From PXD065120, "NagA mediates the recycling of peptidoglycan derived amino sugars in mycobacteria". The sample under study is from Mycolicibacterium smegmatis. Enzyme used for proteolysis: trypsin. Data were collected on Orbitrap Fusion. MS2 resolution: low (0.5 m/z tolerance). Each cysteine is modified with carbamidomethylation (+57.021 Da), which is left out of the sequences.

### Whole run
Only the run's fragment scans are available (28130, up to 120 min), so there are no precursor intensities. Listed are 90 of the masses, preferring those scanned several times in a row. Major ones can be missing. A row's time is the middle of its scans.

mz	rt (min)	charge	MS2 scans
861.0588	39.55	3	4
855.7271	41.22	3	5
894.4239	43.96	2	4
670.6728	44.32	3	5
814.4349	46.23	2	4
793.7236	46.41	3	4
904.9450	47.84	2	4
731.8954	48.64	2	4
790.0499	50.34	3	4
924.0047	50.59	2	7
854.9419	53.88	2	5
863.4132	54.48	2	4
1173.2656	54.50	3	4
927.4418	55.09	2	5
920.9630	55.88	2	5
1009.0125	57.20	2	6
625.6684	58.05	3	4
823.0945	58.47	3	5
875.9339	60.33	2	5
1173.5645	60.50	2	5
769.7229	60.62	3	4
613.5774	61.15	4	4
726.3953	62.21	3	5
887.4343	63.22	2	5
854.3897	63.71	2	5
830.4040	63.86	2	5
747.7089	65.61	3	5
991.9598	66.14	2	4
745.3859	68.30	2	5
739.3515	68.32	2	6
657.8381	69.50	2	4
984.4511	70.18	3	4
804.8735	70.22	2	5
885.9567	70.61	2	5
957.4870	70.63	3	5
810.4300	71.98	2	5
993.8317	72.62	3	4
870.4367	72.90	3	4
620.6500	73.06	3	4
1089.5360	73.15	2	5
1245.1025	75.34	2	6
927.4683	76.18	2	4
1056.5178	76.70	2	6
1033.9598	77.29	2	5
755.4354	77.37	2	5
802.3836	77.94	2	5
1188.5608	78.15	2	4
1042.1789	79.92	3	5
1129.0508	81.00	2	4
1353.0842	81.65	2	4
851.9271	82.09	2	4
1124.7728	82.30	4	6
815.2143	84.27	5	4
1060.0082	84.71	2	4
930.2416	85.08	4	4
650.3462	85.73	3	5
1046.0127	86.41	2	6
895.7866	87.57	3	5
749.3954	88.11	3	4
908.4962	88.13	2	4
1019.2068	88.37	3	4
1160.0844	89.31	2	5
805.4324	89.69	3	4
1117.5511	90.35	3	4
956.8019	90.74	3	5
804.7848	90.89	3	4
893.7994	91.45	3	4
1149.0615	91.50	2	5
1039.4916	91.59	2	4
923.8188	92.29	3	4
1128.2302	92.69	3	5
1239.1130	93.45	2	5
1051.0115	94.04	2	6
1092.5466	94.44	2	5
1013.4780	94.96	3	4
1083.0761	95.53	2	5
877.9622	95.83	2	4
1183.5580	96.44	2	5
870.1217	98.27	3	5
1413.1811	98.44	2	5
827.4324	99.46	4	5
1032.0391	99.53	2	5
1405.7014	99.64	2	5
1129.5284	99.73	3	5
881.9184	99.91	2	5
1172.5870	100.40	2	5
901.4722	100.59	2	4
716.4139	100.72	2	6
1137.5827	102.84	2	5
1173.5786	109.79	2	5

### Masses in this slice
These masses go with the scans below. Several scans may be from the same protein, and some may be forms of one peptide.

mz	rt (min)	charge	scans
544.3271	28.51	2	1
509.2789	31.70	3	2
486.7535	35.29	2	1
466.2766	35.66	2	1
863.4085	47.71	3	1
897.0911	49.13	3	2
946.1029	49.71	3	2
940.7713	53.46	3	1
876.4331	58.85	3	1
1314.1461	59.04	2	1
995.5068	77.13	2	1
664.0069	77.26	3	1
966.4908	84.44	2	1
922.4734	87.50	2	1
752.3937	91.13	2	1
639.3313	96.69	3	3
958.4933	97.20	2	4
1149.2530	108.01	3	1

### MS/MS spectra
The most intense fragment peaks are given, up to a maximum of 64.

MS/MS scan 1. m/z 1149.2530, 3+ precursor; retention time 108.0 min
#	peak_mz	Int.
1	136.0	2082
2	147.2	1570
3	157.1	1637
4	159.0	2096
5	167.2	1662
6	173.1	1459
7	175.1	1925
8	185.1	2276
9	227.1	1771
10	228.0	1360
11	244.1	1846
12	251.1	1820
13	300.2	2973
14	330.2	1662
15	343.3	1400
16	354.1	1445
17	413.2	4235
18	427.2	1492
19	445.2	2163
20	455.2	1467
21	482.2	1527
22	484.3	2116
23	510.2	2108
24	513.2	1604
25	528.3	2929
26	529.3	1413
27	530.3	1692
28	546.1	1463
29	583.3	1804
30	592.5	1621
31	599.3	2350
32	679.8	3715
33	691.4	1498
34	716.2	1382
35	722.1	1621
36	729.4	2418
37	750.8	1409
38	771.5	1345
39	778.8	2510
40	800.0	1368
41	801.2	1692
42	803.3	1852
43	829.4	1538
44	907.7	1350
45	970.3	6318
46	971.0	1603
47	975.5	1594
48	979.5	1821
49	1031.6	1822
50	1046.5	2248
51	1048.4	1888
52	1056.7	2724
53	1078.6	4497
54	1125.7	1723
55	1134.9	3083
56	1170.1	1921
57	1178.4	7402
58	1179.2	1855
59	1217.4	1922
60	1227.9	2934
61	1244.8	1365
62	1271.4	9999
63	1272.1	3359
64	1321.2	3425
Fragment assignments: 175.1 is y1 +R | 716.2 is y6 | 803.3 is y7 +S | 800.0 is y14(2+) | 970.3 is y18(2+) | 1134.9 is y21(2+) +LTD | 1178.4 is y22(2+) +S | 1227.9 is y23(2+) +V | 1271.4 is y24(2+) +S | 1056.7 is y30(3+) | 691.4 is b6 | 157.1 is y1-H2O | 445.2 is b4-H2O | 251.1 is a2 | 136.0 is immonium Y
First choice: DYPSIDDVSVSLTDGVLAVTLNRPDSLNSLNR - 90%

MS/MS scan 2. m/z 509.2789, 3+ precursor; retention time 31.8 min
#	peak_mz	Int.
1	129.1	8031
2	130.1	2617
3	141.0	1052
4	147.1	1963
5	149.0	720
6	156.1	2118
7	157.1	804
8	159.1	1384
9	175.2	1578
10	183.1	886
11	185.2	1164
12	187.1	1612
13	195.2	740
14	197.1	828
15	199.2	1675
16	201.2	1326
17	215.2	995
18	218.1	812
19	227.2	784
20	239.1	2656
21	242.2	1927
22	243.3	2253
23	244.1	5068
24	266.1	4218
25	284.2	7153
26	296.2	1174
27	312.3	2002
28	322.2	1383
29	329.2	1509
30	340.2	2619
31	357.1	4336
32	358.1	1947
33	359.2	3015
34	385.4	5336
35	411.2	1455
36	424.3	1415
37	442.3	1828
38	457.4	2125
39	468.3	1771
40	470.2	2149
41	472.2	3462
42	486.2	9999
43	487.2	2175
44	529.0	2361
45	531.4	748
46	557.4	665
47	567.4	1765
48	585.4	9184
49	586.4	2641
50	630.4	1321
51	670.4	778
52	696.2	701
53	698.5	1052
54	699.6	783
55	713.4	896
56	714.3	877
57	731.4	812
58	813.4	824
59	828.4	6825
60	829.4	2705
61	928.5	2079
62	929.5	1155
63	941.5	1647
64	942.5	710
Fragment assignments: 147.1 is y1 +K | 284.2 is y2 +H | 385.4 is y3 +T | 486.2 is y4 +T | 585.4 is y5 +V | 698.5 is y6 +I | 813.4 is y7 +D | 928.5 is y8 +D | 529.0 is y9(2+) +K | 244.1 is b3 +GGE | 470.2 is b5 +LL | 713.4 is b7 +KD | 828.4 is b8 +D | 941.5 is b9 +I | 129.1 is y1-H2O | 266.1 is y2-H2O | 468.3 is y4-H2O | 567.4 is y5-H2O | 329.2 is a4 | 442.3 is a5 | 357.1 is b4 or b7(2+) | 487.2 is y4 iso1 | 586.4 is y5 iso1 | 829.4 is b8 iso1 | 929.5 is y8 iso1 | 942.5 is b9 iso1
First choice: GGELLKDDIVTTHK - 99%

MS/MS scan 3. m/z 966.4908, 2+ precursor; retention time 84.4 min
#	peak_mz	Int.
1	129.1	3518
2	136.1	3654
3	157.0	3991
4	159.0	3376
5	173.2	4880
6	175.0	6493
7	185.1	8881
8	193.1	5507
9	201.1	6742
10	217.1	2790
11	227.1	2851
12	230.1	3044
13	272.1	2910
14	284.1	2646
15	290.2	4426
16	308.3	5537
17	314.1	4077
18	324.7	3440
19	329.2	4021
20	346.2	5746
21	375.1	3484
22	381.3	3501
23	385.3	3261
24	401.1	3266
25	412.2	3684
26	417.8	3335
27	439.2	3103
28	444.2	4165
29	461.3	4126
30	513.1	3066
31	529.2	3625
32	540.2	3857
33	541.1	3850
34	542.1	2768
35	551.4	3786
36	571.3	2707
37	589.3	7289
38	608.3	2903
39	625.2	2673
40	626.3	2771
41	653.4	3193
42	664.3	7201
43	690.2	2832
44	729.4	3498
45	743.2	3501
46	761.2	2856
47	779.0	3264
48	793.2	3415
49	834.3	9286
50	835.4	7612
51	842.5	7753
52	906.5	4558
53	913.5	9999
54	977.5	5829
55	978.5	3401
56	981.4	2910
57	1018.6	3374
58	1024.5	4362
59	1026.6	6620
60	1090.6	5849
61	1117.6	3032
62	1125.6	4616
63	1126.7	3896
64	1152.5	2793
Fragment assignments: 175.0 is y1 +R | 551.4 is y4 +TQM(ox) | 664.3 is y5 +L | 793.2 is y6 +E | 906.5 is y7 +L | 977.5 is y8 +A | 1090.6 is y9 +L | 185.1 is b2 +LA | 314.1 is b3 +E | 385.3 is b4 +A | 743.2 is b7 +END | 842.5 is b8 +V | 157.0 is a2 or y1-H2O | 978.5 is y8 iso1
First choice: LAEAENDVLALELTQM(ox)R - 99%

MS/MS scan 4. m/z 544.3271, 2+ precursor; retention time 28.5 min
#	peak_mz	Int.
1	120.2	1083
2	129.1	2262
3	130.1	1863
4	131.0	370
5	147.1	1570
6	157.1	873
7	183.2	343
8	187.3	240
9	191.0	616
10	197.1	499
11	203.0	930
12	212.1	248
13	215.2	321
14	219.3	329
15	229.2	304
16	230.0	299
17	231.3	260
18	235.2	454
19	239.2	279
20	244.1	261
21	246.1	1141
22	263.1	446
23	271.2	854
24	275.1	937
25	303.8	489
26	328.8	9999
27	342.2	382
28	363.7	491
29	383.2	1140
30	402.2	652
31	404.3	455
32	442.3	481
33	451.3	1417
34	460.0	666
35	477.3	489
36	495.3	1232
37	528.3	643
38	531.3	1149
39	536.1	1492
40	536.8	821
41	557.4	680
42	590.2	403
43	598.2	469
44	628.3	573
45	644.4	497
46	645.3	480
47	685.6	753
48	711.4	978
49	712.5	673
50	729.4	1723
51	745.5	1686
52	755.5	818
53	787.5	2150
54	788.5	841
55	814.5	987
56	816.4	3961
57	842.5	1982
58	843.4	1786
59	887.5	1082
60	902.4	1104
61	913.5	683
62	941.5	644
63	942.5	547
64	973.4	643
Fragment assignments: 147.1 is y1 +K | 246.1 is y2 +V | 531.3 is y5 +ATI | 557.4 is b5 | 729.4 is b7 +AT | 842.5 is b8 +I | 941.5 is b9 +V | 229.2 is y2-NH3 | 342.2 is y3-NH3 | 711.4 is b7-H2O | 814.5 is a8 | 129.1 is a1 or y1-H2O
First choice: RTLADATIVK - 98%

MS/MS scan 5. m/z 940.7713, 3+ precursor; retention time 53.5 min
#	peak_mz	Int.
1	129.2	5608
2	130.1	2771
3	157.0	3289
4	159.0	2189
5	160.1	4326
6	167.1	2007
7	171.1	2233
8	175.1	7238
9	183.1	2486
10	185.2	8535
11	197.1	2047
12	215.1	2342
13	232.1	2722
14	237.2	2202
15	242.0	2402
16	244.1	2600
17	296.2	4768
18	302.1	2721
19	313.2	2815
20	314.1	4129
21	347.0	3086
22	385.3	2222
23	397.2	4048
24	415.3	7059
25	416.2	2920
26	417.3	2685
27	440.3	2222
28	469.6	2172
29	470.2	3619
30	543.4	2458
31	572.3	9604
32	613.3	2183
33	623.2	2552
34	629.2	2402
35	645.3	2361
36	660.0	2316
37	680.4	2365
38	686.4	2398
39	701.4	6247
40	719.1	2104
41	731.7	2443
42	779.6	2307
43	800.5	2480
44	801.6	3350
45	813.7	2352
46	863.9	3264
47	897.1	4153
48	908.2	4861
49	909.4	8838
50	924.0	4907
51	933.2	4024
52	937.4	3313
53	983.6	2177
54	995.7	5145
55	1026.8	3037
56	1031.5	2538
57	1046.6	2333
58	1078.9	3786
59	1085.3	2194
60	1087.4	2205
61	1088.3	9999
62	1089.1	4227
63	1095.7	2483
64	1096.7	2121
Fragment assignments: 175.1 is y1 +R | 572.3 is y6 | 701.4 is y7 +E | 800.5 is y8 +V | 937.4 is y9 +H | 1095.7 is y11 +TG | 680.4 is y13(2+) +TY | 995.7 is y19(2+) | 1087.4 is y21(2+) +PS | 897.1 is y26(3+) | 1031.5 is b10 | 731.7 is b14(2+) | 157.0 is y1-H2O | 215.1 is b2-H2O | 302.1 is a3 | 629.2 is b6-H2O or y18-H2O(3+) | 1096.7 is y11 iso1
First choice: MTPSETPSSITVDDTYTGHVEPGTAAR - 90%

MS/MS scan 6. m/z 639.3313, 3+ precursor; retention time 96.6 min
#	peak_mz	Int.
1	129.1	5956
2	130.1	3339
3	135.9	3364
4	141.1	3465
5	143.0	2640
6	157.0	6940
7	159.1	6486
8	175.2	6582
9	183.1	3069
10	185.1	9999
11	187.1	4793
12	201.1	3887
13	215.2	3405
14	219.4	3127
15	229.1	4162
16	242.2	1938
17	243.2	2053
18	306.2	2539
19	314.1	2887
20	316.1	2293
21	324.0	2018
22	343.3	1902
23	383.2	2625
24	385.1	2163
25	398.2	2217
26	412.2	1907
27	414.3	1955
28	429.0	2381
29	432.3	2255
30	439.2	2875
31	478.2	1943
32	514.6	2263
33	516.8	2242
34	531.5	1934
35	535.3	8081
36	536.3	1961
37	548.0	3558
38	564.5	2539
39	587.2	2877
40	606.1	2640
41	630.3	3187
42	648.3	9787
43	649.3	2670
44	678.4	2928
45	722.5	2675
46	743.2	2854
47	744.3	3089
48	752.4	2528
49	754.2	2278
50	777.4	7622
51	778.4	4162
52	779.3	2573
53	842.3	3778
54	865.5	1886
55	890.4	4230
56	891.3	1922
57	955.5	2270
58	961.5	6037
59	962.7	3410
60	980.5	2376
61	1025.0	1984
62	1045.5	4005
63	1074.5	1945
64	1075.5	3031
Relative to scan 3, the neutral mass is about 15.99 Da lighter. Recurring here: scan 3's b2, b3, b4, b7, b8 and y1. Moved by the same mass: that scan's y4 to 535.3, y5 to 648.3, y6 to 777.4, y7 to 890.4, y8 to 961.5.
Fragment assignments: 175.2 is y1 +R | 306.2 is y2 +M | 535.3 is y4 +TQ | 648.3 is y5 +L | 777.4 is y6 +E | 890.4 is y7 +L | 961.5 is y8 +A | 1074.5 is y9 +L | 185.1 is b2 +LA | 314.1 is b3 +E | 385.1 is b4 +A | 743.2 is b7 +END | 842.3 is b8 +V | 955.5 is b9 +L | 478.2 is b9(2+) | 157.0 is a2 or y1-H2O | 536.3 is y4 iso1 | 649.3 is y5 iso1 | 778.4 is y6 iso1 | 891.3 is y7 iso1 | 962.7 is y8 iso1
First choice: LAEAENDVLALELTQMR - 99%

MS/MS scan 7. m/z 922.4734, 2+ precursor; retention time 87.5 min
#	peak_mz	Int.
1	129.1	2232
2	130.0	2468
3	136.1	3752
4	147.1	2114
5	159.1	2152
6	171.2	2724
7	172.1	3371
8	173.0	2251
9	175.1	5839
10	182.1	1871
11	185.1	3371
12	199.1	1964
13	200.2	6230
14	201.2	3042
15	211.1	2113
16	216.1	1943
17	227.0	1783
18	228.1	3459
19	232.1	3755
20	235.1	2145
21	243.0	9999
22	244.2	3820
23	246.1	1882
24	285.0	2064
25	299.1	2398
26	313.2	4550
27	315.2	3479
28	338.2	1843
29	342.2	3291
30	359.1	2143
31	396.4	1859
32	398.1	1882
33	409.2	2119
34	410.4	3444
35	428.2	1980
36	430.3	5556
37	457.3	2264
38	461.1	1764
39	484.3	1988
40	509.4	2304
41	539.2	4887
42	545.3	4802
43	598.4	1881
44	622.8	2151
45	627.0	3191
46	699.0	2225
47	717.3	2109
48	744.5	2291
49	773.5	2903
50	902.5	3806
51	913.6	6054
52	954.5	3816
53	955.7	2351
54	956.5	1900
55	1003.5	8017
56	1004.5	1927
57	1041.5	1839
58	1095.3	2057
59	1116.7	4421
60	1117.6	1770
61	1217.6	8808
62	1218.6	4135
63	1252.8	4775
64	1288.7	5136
Fragment assignments: 175.1 is y1 +R | 246.1 is y2 +A | 430.3 is y4 +AI | 545.3 is y5 +D | 773.5 is y7 +LD | 902.5 is y8 +E | 1003.5 is y9 +T | 1116.7 is y10 +L | 1217.6 is y11 +T | 1288.7 is y12 +A | 200.2 is b2 +QA | 313.2 is b3 +I | 228.1 is y2-H2O | 182.1 is b2-H2O | 409.2 is b4-H2O | 539.2 is b5-NH3 | 172.1 is a2 | 913.6 is precursor-H2O(2+) | 1004.5 is y9 iso1 | 1117.6 is y10 iso1 | 1218.6 is y11 iso1
First choice: QAINEATLTELDDAIAR - 99%

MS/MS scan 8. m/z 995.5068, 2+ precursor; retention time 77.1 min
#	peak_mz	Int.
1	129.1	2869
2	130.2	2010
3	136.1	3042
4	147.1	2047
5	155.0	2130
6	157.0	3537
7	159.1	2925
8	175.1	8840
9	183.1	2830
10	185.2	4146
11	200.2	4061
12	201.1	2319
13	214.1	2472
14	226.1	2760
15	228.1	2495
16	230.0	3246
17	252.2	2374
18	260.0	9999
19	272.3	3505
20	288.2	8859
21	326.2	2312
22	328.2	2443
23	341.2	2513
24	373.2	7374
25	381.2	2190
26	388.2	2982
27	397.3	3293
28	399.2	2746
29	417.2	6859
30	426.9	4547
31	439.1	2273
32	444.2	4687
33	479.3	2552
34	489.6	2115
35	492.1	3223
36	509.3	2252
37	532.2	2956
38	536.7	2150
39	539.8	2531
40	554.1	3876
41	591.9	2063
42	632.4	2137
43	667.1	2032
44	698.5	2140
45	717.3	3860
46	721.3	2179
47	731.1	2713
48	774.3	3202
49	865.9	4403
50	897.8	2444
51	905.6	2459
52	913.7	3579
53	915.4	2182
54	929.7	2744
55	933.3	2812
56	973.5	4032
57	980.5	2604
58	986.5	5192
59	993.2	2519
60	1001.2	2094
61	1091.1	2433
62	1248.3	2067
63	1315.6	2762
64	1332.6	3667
Fragment assignments: 175.1 is y1 +R | 288.2 is y2 +L | 417.2 is y3 +E | 532.2 is y4 +D | 554.1 is y9(2+) | 1332.6 is y11 +PE | 667.1 is y11(2+) | 717.3 is y12(2+) +T | 774.3 is y13(2+) +L | 865.9 is y15(2+) +LA | 260.0 is b2 +MQ | 373.2 is b3 +L | 444.2 is b4 +A | 157.0 is y1-H2O | 399.2 is y3-H2O | 986.5 is precursor-H2O(2+)
First choice: MQLALTPEEAAFRDELR - 99%

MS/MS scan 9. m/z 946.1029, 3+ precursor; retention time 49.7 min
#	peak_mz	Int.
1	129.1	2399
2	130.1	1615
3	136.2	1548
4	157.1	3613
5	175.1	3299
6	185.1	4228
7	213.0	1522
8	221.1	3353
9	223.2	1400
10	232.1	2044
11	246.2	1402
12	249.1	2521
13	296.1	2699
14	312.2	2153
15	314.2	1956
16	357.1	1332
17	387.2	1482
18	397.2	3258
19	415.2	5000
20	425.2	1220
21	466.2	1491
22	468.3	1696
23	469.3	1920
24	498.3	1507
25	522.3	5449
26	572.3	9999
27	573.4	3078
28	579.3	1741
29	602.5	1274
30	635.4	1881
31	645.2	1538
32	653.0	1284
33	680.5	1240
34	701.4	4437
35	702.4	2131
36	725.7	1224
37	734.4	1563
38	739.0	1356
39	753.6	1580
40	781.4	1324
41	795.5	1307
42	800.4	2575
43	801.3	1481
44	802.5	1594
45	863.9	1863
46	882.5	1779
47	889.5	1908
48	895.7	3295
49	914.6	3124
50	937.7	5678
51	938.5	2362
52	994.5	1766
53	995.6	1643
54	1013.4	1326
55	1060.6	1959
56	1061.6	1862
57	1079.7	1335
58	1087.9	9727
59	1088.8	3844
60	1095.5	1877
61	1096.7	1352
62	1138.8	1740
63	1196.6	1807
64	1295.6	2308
Relative to scan 5, this peptide measures about 15.99 Da heavier. Recurring here: scan 5's y1, y6, y7, y8, y11, y13(2+) and y21(2+).
Fragment assignments: 175.1 is y1 +R | 246.2 is y2 +A | 572.3 is y6 | 701.4 is y7 +E | 800.4 is y8 +V | 469.3 is y9(2+) +H | 994.5 is y10 +G | 1095.5 is y11 +T | 680.5 is y13(2+) +TY | 795.5 is y15(2+) +DD | 895.7 is y17(2+) +TV | 1087.9 is y21(2+) | 725.7 is y21(3+) | 249.1 is b2 +M(ox)T | 157.1 is y1-H2O | 415.2 is b4-H2O | 645.2 is b6-H2O | 221.1 is a2 | 136.2 is immonium Y | 573.4 is y6 iso1 | 702.4 is y7 iso1 | 801.3 is y8 iso1 | 1096.7 is y11 iso1
First choice: M(ox)TPSETPSSITVDDTYTGHVEPGTAAR - 99%

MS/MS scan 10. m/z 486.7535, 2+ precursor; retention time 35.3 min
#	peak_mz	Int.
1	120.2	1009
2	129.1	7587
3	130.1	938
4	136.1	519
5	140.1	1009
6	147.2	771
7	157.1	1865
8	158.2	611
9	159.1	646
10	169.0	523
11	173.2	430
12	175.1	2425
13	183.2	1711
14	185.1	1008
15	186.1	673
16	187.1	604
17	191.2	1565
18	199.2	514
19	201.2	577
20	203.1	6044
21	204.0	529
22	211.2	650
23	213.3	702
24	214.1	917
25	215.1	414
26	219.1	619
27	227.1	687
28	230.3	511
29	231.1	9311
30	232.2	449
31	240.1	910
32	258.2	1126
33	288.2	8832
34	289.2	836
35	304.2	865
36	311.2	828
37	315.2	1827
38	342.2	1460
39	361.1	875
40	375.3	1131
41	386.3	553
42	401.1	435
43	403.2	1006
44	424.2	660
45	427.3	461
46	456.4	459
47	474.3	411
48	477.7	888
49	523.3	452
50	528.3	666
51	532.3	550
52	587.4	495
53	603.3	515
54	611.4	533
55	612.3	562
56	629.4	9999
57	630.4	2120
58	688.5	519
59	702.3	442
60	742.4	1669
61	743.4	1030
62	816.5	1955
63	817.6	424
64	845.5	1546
Fragment assignments: 175.1 is y1 +R | 288.2 is y2 +I | 403.2 is y3 +D | 532.3 is y4 +E | 629.4 is y5 +P | 315.2 is y5(2+) | 742.4 is y6 +I | 231.1 is b2 +TE | 157.1 is y1-H2O | 611.4 is y5-H2O | 612.3 is y5-NH3 | 214.1 is b2-NH3 | 203.1 is a2 | 477.7 is precursor-H2O(2+) | 630.4 is y5 iso1 | 743.4 is y6 iso1
First choice: TEIPEDIR - 99%

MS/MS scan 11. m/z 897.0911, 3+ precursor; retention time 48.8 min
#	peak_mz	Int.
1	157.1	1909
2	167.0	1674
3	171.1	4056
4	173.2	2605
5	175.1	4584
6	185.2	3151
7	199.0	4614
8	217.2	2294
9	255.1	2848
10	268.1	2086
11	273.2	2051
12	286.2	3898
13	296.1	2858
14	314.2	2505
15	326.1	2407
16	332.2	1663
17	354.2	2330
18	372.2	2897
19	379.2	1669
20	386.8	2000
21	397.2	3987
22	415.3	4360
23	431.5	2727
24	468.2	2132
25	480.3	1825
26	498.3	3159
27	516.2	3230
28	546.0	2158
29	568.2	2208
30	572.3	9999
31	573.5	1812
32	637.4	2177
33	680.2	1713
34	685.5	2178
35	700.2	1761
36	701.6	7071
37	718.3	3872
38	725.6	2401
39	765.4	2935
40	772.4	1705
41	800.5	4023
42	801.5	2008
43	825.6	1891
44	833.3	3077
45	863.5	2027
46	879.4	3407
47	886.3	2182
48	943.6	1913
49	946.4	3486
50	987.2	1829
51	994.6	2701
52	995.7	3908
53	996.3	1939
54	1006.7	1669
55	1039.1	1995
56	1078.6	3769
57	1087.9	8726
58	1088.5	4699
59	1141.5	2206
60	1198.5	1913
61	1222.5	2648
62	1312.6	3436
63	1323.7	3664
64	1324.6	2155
Relative to scan 5, this peptide measures about 131.04 Da lighter. Recurring here: scan 5's y1, y6, y7, y8, y13(2+), y19(2+) and y21(2+).
Fragment assignments: 175.1 is y1 +R | 572.3 is y6 | 701.6 is y7 +E | 800.5 is y8 +V | 994.6 is y10 +GH | 680.2 is y13(2+) +TYT | 995.7 is y19(2+) | 1039.1 is y20(2+) +S | 1087.9 is y21(2+) +P | 725.6 is y21(3+) | 863.5 is y25(3+) | 199.0 is b2 +TP | 286.2 is b3 +S | 415.3 is b4 +E | 516.2 is b5 +T | 700.2 is b7 +PS | 1222.5 is b24(2+) | 157.1 is y1-H2O | 268.1 is b3-H2O | 397.2 is b4-H2O | 171.1 is a2 | 1078.6 is y11-NH3 or y21-H2O(2+) | 573.5 is y6 iso1 | 801.5 is y8 iso1
First choice: TPSETPSSITVDDTYTGHVEPGTAAR - 99%

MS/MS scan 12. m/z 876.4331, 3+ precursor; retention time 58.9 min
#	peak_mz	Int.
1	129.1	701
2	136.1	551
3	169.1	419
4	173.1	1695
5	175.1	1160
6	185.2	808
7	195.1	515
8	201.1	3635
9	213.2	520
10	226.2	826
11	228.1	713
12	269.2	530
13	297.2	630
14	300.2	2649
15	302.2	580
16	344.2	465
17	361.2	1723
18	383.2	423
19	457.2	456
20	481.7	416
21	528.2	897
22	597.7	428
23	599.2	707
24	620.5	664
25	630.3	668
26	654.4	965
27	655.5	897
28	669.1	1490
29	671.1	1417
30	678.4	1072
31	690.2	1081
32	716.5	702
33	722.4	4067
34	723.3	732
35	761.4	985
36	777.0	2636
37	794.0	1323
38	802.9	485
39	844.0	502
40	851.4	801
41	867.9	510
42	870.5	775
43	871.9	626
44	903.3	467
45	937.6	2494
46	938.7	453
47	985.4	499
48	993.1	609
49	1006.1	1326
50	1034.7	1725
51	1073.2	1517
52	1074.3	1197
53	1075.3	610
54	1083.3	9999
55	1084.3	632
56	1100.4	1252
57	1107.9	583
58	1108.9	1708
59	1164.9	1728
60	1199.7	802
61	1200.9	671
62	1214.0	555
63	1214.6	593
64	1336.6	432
Fragment assignments: 175.1 is y1 +R | 361.2 is y2 +W | 761.4 is y6 | 1214.6 is y10 | 794.0 is y14(2+) | 851.4 is y15(2+) +D | 937.6 is y17(2+) +GD | 1006.1 is y18(2+) +H | 671.1 is y18(3+) | 1034.7 is y19(2+) +G | 1083.3 is y20(2+) +P | 722.4 is y20(3+) | 1164.9 is y21(2+) +Y | 777.0 is y21(3+) | 201.1 is b2 +TV | 300.2 is b3 +V | 344.2 is y2-NH3 | 599.2 is b6-H2O | 173.1 is a2 | 690.2 is y19(3+) or b20(3+) | 870.5 is precursor-H2O(3+) | 136.1 is immonium Y
First choice: TVVYPGHGDDTTLGAERPSLAEWR - 99%

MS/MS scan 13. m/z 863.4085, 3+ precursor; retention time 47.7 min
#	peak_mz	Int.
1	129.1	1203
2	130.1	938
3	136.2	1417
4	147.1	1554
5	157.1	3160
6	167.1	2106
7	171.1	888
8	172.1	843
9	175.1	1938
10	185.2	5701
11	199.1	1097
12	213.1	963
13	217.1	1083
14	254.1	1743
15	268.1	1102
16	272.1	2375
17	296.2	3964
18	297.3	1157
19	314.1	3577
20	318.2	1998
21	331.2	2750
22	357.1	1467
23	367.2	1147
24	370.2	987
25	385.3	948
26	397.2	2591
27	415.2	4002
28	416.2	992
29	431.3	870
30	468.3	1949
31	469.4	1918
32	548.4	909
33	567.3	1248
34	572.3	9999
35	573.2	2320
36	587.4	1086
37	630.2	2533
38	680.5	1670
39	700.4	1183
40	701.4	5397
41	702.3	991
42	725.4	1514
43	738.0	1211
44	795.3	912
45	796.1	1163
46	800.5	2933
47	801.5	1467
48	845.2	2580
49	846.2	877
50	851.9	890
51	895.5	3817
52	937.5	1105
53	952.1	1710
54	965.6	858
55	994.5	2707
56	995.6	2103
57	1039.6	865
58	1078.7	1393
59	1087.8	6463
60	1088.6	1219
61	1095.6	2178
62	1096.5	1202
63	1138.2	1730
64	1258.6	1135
Against scan 11, this peptide measures about 101.05 Da lighter. The peaks in common include scan 11's y1, y6, y7, y8, y10, y13(2+) and y21(2+). Moved by the same mass: scan 11's b3 to 185.2 (b2 here), b4 to 314.1 (b3 here), b5 to 415.2 (b4 here).
Fragment assignments: 175.1 is y1 +R | 572.3 is y6 | 701.4 is y7 +E | 800.5 is y8 +V | 937.5 is y9 +H | 994.5 is y10 +G | 1095.6 is y11 +T | 548.4 is y11(2+) | 1258.6 is y12 +Y | 680.5 is y13(2+) +T | 738.0 is y14(2+) +D | 795.3 is y15(2+) +D | 845.2 is y16(2+) +V | 895.5 is y17(2+) +T | 952.1 is y18(2+) +I | 1087.8 is y21(2+) +PSS | 1138.2 is y22(2+) +T | 185.2 is b2 +PS | 314.1 is b3 +E | 415.2 is b4 +T | 167.1 is b2-H2O | 296.2 is b3-H2O | 397.2 is b4-H2O | 157.1 is a2 or y1-H2O | 136.2 is immonium Y | 416.2 is b4 iso1 | 573.2 is y6 iso1 | 702.3 is y7 iso1 | 801.5 is y8 iso1
First choice: PSETPSSITVDDTYTGHVEPGTAAR - 99%

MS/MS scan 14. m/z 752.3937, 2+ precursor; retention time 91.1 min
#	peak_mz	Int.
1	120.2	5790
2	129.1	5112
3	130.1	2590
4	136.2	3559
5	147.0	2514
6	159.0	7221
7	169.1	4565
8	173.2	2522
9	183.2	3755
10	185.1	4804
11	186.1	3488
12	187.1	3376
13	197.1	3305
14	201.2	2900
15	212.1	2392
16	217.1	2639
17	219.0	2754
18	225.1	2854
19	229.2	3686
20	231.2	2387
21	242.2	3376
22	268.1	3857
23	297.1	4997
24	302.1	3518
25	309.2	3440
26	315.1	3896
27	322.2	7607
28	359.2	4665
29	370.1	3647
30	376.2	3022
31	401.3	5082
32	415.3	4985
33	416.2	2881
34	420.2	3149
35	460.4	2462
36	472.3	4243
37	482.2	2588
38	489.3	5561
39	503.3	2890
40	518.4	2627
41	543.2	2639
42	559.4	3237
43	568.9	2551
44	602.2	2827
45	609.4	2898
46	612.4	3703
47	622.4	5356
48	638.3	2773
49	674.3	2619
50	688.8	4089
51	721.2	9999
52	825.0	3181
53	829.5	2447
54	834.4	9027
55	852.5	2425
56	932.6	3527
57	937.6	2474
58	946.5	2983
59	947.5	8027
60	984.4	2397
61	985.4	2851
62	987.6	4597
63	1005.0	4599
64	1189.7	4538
Fragment assignments: 322.2 is y2 +FR | 721.2 is y6 | 834.4 is y7 +L | 947.5 is y8 +L | 1189.7 is y10 +LE | 315.1 is b3 +EGQ | 169.1 is b2-H2O | 297.1 is b3-H2O | 159.0 is a2 | 120.2 is immonium F
First choice: EGQLELLVANDFR - 99%

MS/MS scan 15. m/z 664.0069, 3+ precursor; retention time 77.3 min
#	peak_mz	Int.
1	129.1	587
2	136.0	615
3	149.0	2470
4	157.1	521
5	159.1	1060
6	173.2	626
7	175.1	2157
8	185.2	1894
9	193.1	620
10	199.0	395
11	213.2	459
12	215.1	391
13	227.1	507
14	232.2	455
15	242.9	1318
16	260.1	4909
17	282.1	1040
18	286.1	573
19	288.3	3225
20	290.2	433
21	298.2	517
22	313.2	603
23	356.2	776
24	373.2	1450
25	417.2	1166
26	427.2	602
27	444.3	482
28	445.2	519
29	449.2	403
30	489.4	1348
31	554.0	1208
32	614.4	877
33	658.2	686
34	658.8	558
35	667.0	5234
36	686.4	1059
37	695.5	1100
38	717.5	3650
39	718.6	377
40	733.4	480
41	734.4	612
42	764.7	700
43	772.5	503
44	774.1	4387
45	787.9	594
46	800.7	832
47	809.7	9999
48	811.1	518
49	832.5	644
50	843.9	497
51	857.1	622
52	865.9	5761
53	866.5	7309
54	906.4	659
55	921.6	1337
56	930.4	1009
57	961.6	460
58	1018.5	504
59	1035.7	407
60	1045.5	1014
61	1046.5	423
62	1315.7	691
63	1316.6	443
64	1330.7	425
Same neutral mass as scan 8, in a different charge state and at about the same time. The peaks in common include scan 8's y1, y2, y3, y9(2+), y11(2+), y12(2+), y13(2+) and y15(2+).
Fragment assignments: 175.1 is y1 +R | 288.3 is y2 +L | 417.2 is y3 +E | 906.4 is y7 | 489.4 is y8(2+) +A | 554.0 is y9(2+) +E | 667.0 is y11(2+) +PE | 717.5 is y12(2+) +T | 774.1 is y13(2+) +L | 809.7 is y14(2+) +A | 865.9 is y15(2+) +L | 930.4 is y16(2+) +Q | 260.1 is b2 +MQ | 373.2 is b3 +L | 444.3 is b4 +A | 157.1 is y1-H2O | 800.7 is y14-H2O(2+) | 857.1 is y15-H2O(2+) | 614.4 is y16-H2O(3+) | 356.2 is b3-NH3 | 427.2 is b4-NH3 | 232.2 is a2
First choice: MQLALTPEEAAFRDELR - 99%

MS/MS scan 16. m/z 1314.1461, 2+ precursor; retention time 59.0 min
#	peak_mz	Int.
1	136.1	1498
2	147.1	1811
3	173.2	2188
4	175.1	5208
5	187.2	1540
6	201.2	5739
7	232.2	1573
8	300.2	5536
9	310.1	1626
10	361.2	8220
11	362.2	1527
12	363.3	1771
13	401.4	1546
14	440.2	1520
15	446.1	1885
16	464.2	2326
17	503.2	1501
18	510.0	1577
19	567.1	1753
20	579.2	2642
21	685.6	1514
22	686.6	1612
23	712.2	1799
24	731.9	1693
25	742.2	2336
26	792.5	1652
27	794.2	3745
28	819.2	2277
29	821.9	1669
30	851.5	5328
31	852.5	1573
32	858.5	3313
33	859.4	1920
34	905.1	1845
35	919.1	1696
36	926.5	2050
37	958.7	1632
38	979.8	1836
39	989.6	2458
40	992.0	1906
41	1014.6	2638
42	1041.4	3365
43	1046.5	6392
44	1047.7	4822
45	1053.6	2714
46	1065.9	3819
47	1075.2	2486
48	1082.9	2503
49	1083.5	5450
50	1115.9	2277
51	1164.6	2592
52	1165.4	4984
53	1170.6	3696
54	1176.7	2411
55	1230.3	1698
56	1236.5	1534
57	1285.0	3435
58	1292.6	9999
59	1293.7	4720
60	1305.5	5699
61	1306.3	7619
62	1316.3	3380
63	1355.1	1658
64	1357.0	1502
The same neutral mass as scan 12, in a different charge state and at about the same time. Recurring here: that scan's b2, b3, y1, y2, y14(2+), y15(2+), y20(2+) and y21(2+).
Fragment assignments: 175.1 is y1 +R | 361.2 is y2 +W | 858.5 is y7 | 1014.6 is y8 +R | 794.2 is y14(2+) | 851.5 is y15(2+) +D | 1083.5 is y20(2+) | 1164.6 is y21(2+) +Y | 201.2 is b2 +TV | 300.2 is b3 +V | 926.5 is b9 | 1041.4 is b10 +D | 173.2 is a2 | 1305.5 is precursor-H2O(2+) | 136.1 is immonium Y | 362.2 is y2 iso1 | 859.4 is y7 iso1
First choice: TVVYPGHGDDTTLGAERPSLAEWR - 90%

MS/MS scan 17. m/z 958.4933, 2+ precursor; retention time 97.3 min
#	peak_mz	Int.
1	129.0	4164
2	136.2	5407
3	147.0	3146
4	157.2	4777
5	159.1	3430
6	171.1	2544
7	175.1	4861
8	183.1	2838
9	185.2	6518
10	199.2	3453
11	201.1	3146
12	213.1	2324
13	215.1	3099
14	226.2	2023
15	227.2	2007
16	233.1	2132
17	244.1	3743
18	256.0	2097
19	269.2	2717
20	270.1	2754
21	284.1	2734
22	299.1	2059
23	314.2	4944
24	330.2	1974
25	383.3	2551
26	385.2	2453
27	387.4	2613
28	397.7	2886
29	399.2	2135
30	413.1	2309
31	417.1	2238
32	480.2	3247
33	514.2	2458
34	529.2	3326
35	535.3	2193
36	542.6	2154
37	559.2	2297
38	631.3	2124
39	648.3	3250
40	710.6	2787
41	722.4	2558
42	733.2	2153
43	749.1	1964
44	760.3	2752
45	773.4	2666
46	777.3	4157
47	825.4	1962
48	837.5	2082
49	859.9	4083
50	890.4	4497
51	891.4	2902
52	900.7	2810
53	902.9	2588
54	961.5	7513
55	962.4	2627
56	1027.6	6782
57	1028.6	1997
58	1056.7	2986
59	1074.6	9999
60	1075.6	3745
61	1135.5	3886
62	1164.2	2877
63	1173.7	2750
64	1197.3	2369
Same neutral mass as scan 6, in a different charge state. The peaks in common include that scan's b4, y1, y4, y5, y6, y7, y8 and y9.
Fragment assignments: 175.1 is y1 +R | 535.3 is y4 +TQM | 648.3 is y5 +L | 777.3 is y6 +E | 890.4 is y7 +L | 961.5 is y8 +A | 1074.6 is y9 +L | 1173.7 is y10 +V | 185.2 is b2 +LA | 314.2 is b3 +E | 385.2 is b4 +A | 514.2 is b5 +E | 417.1 is y3-NH3 | 631.3 is y5-NH3 | 760.3 is y6-NH3 | 825.4 is b8-NH3 | 157.2 is a2 or y1-H2O | 891.4 is y7 iso1 | 962.4 is y8 iso1 | 1075.6 is y9 iso1
First choice: LAEAENDVLALELTQMR - 99%

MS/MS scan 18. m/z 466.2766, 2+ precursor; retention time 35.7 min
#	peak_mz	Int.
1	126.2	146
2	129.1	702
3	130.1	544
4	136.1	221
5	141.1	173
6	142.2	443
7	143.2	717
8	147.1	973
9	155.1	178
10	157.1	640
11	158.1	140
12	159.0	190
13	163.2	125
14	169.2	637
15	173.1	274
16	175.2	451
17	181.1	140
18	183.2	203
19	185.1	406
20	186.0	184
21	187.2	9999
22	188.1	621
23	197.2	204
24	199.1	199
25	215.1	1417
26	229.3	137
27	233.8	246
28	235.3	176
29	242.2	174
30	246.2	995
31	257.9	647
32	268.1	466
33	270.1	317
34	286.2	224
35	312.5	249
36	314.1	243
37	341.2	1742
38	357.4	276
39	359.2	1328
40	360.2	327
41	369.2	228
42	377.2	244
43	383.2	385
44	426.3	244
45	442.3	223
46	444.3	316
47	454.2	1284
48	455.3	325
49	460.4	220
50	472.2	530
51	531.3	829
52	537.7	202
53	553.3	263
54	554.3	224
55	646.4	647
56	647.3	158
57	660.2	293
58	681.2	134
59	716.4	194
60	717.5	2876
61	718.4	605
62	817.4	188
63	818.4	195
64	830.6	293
Against scan 4, this peptide measures about 156.10 Da lighter. The peaks in common include that scan's y1, y2 and y5.
Fragment assignments: 147.1 is y1 +K | 246.2 is y2 +V | 359.2 is y3 +I | 460.4 is y4 +T | 531.3 is y5 +A | 646.4 is y6 +D | 717.5 is y7 +A | 215.1 is b2 +TL | 286.2 is b3 +A | 472.2 is b5 +DA | 129.1 is y1-H2O | 341.2 is y3-H2O | 442.3 is y4-H2O | 197.2 is b2-H2O | 268.1 is b3-H2O | 383.2 is b4-H2O | 454.2 is b5-H2O | 187.2 is a2 | 444.3 is a5 | 360.2 is y3 iso1 | 455.3 is b5-H2O iso1 | 647.3 is y6 iso1 | 718.4 is y7 iso1
First choice: TLADATIVK - 99%

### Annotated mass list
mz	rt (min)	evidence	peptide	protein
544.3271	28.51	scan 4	RTLADATIVK	Beta-lactamase-like protein (I7FFF0)
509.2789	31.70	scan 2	GGELLKDDIVTTHK	Acyl-CoA dehydrogenase (I7FN87)
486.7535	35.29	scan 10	TEIPEDIR	Acyl-CoA dehydrogenase (I7FN87)
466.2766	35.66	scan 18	TLADATIVK	Beta-lactamase-like protein (I7FFF0)
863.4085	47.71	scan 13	PSETPSSITVDDTYTGHVEPGTAAR	Beta-lactamase-like protein (I7FFF0)
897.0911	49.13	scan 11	TPSETPSSITVDDTYTGHVEPGTAAR	Beta-lactamase-like protein (I7FFF0)
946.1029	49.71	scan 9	M(ox)TPSETPSSITVDDTYTGHVEPGTAAR	Beta-lactamase-like protein (I7FFF0)
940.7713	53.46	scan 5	MTPSETPSSITVDDTYTGHVEPGTAAR	Beta-lactamase-like protein (I7FFF0)
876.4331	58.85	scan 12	TVVYPGHGDDTTLGAERPSLAEWR	Beta-lactamase-like protein (I7FFF0)
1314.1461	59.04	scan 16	TVVYPGHGDDTTLGAERPSLAEWR	Beta-lactamase-like protein (I7FFF0)
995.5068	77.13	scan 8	MQLALTPEEAAFRDELR	Acyl-CoA dehydrogenase (I7FN87)
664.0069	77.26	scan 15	MQLALTPEEAAFRDELR	Acyl-CoA dehydrogenase (I7FN87)
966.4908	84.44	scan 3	LAEAENDVLALELTQM(ox)R	Acyl-CoA dehydrogenase (I7FN87)
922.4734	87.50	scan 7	QAINEATLTELDDAIAR	Enoyl-CoA hydratase PaaB (A0R2P3)
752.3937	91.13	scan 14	EGQLELLVANDFR	Enoyl-CoA hydratase PaaB (A0R2P3)
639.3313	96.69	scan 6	LAEAENDVLALELTQMR	Acyl-CoA dehydrogenase (I7FN87)
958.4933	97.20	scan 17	LAEAENDVLALELTQMR	Acyl-CoA dehydrogenase (I7FN87)
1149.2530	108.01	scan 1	DYPSIDDVSVSLTDGVLAVTLNRPDSLNSLNR	Enoyl-CoA hydratase PaaB (A0R2P3)

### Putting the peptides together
- Scans 1, 7 and 14: 3 peptides of Enoyl-CoA hydratase PaaB (MSMEG_5185, A0R2P3). These scans cover residues 14-45, 227-243 and 246-258 of its 275 residues.
- Scans 2, 3, 6, 8, 10, 15 and 17: 4 peptides of Acyl-CoA dehydrogenase (MSMEI_6339, I7FN87). These scans cover residues 1-17, 22-29, 35-48 and 281-297 of its 385 residues.
- Scans 4, 5, 9, 11, 12, 13, 16 and 18: 6 peptides of Beta-lactamase-like protein (MSMEI_3721, I7FFF0). These scans cover residues 54-90 and 260-283 of its 287 residues.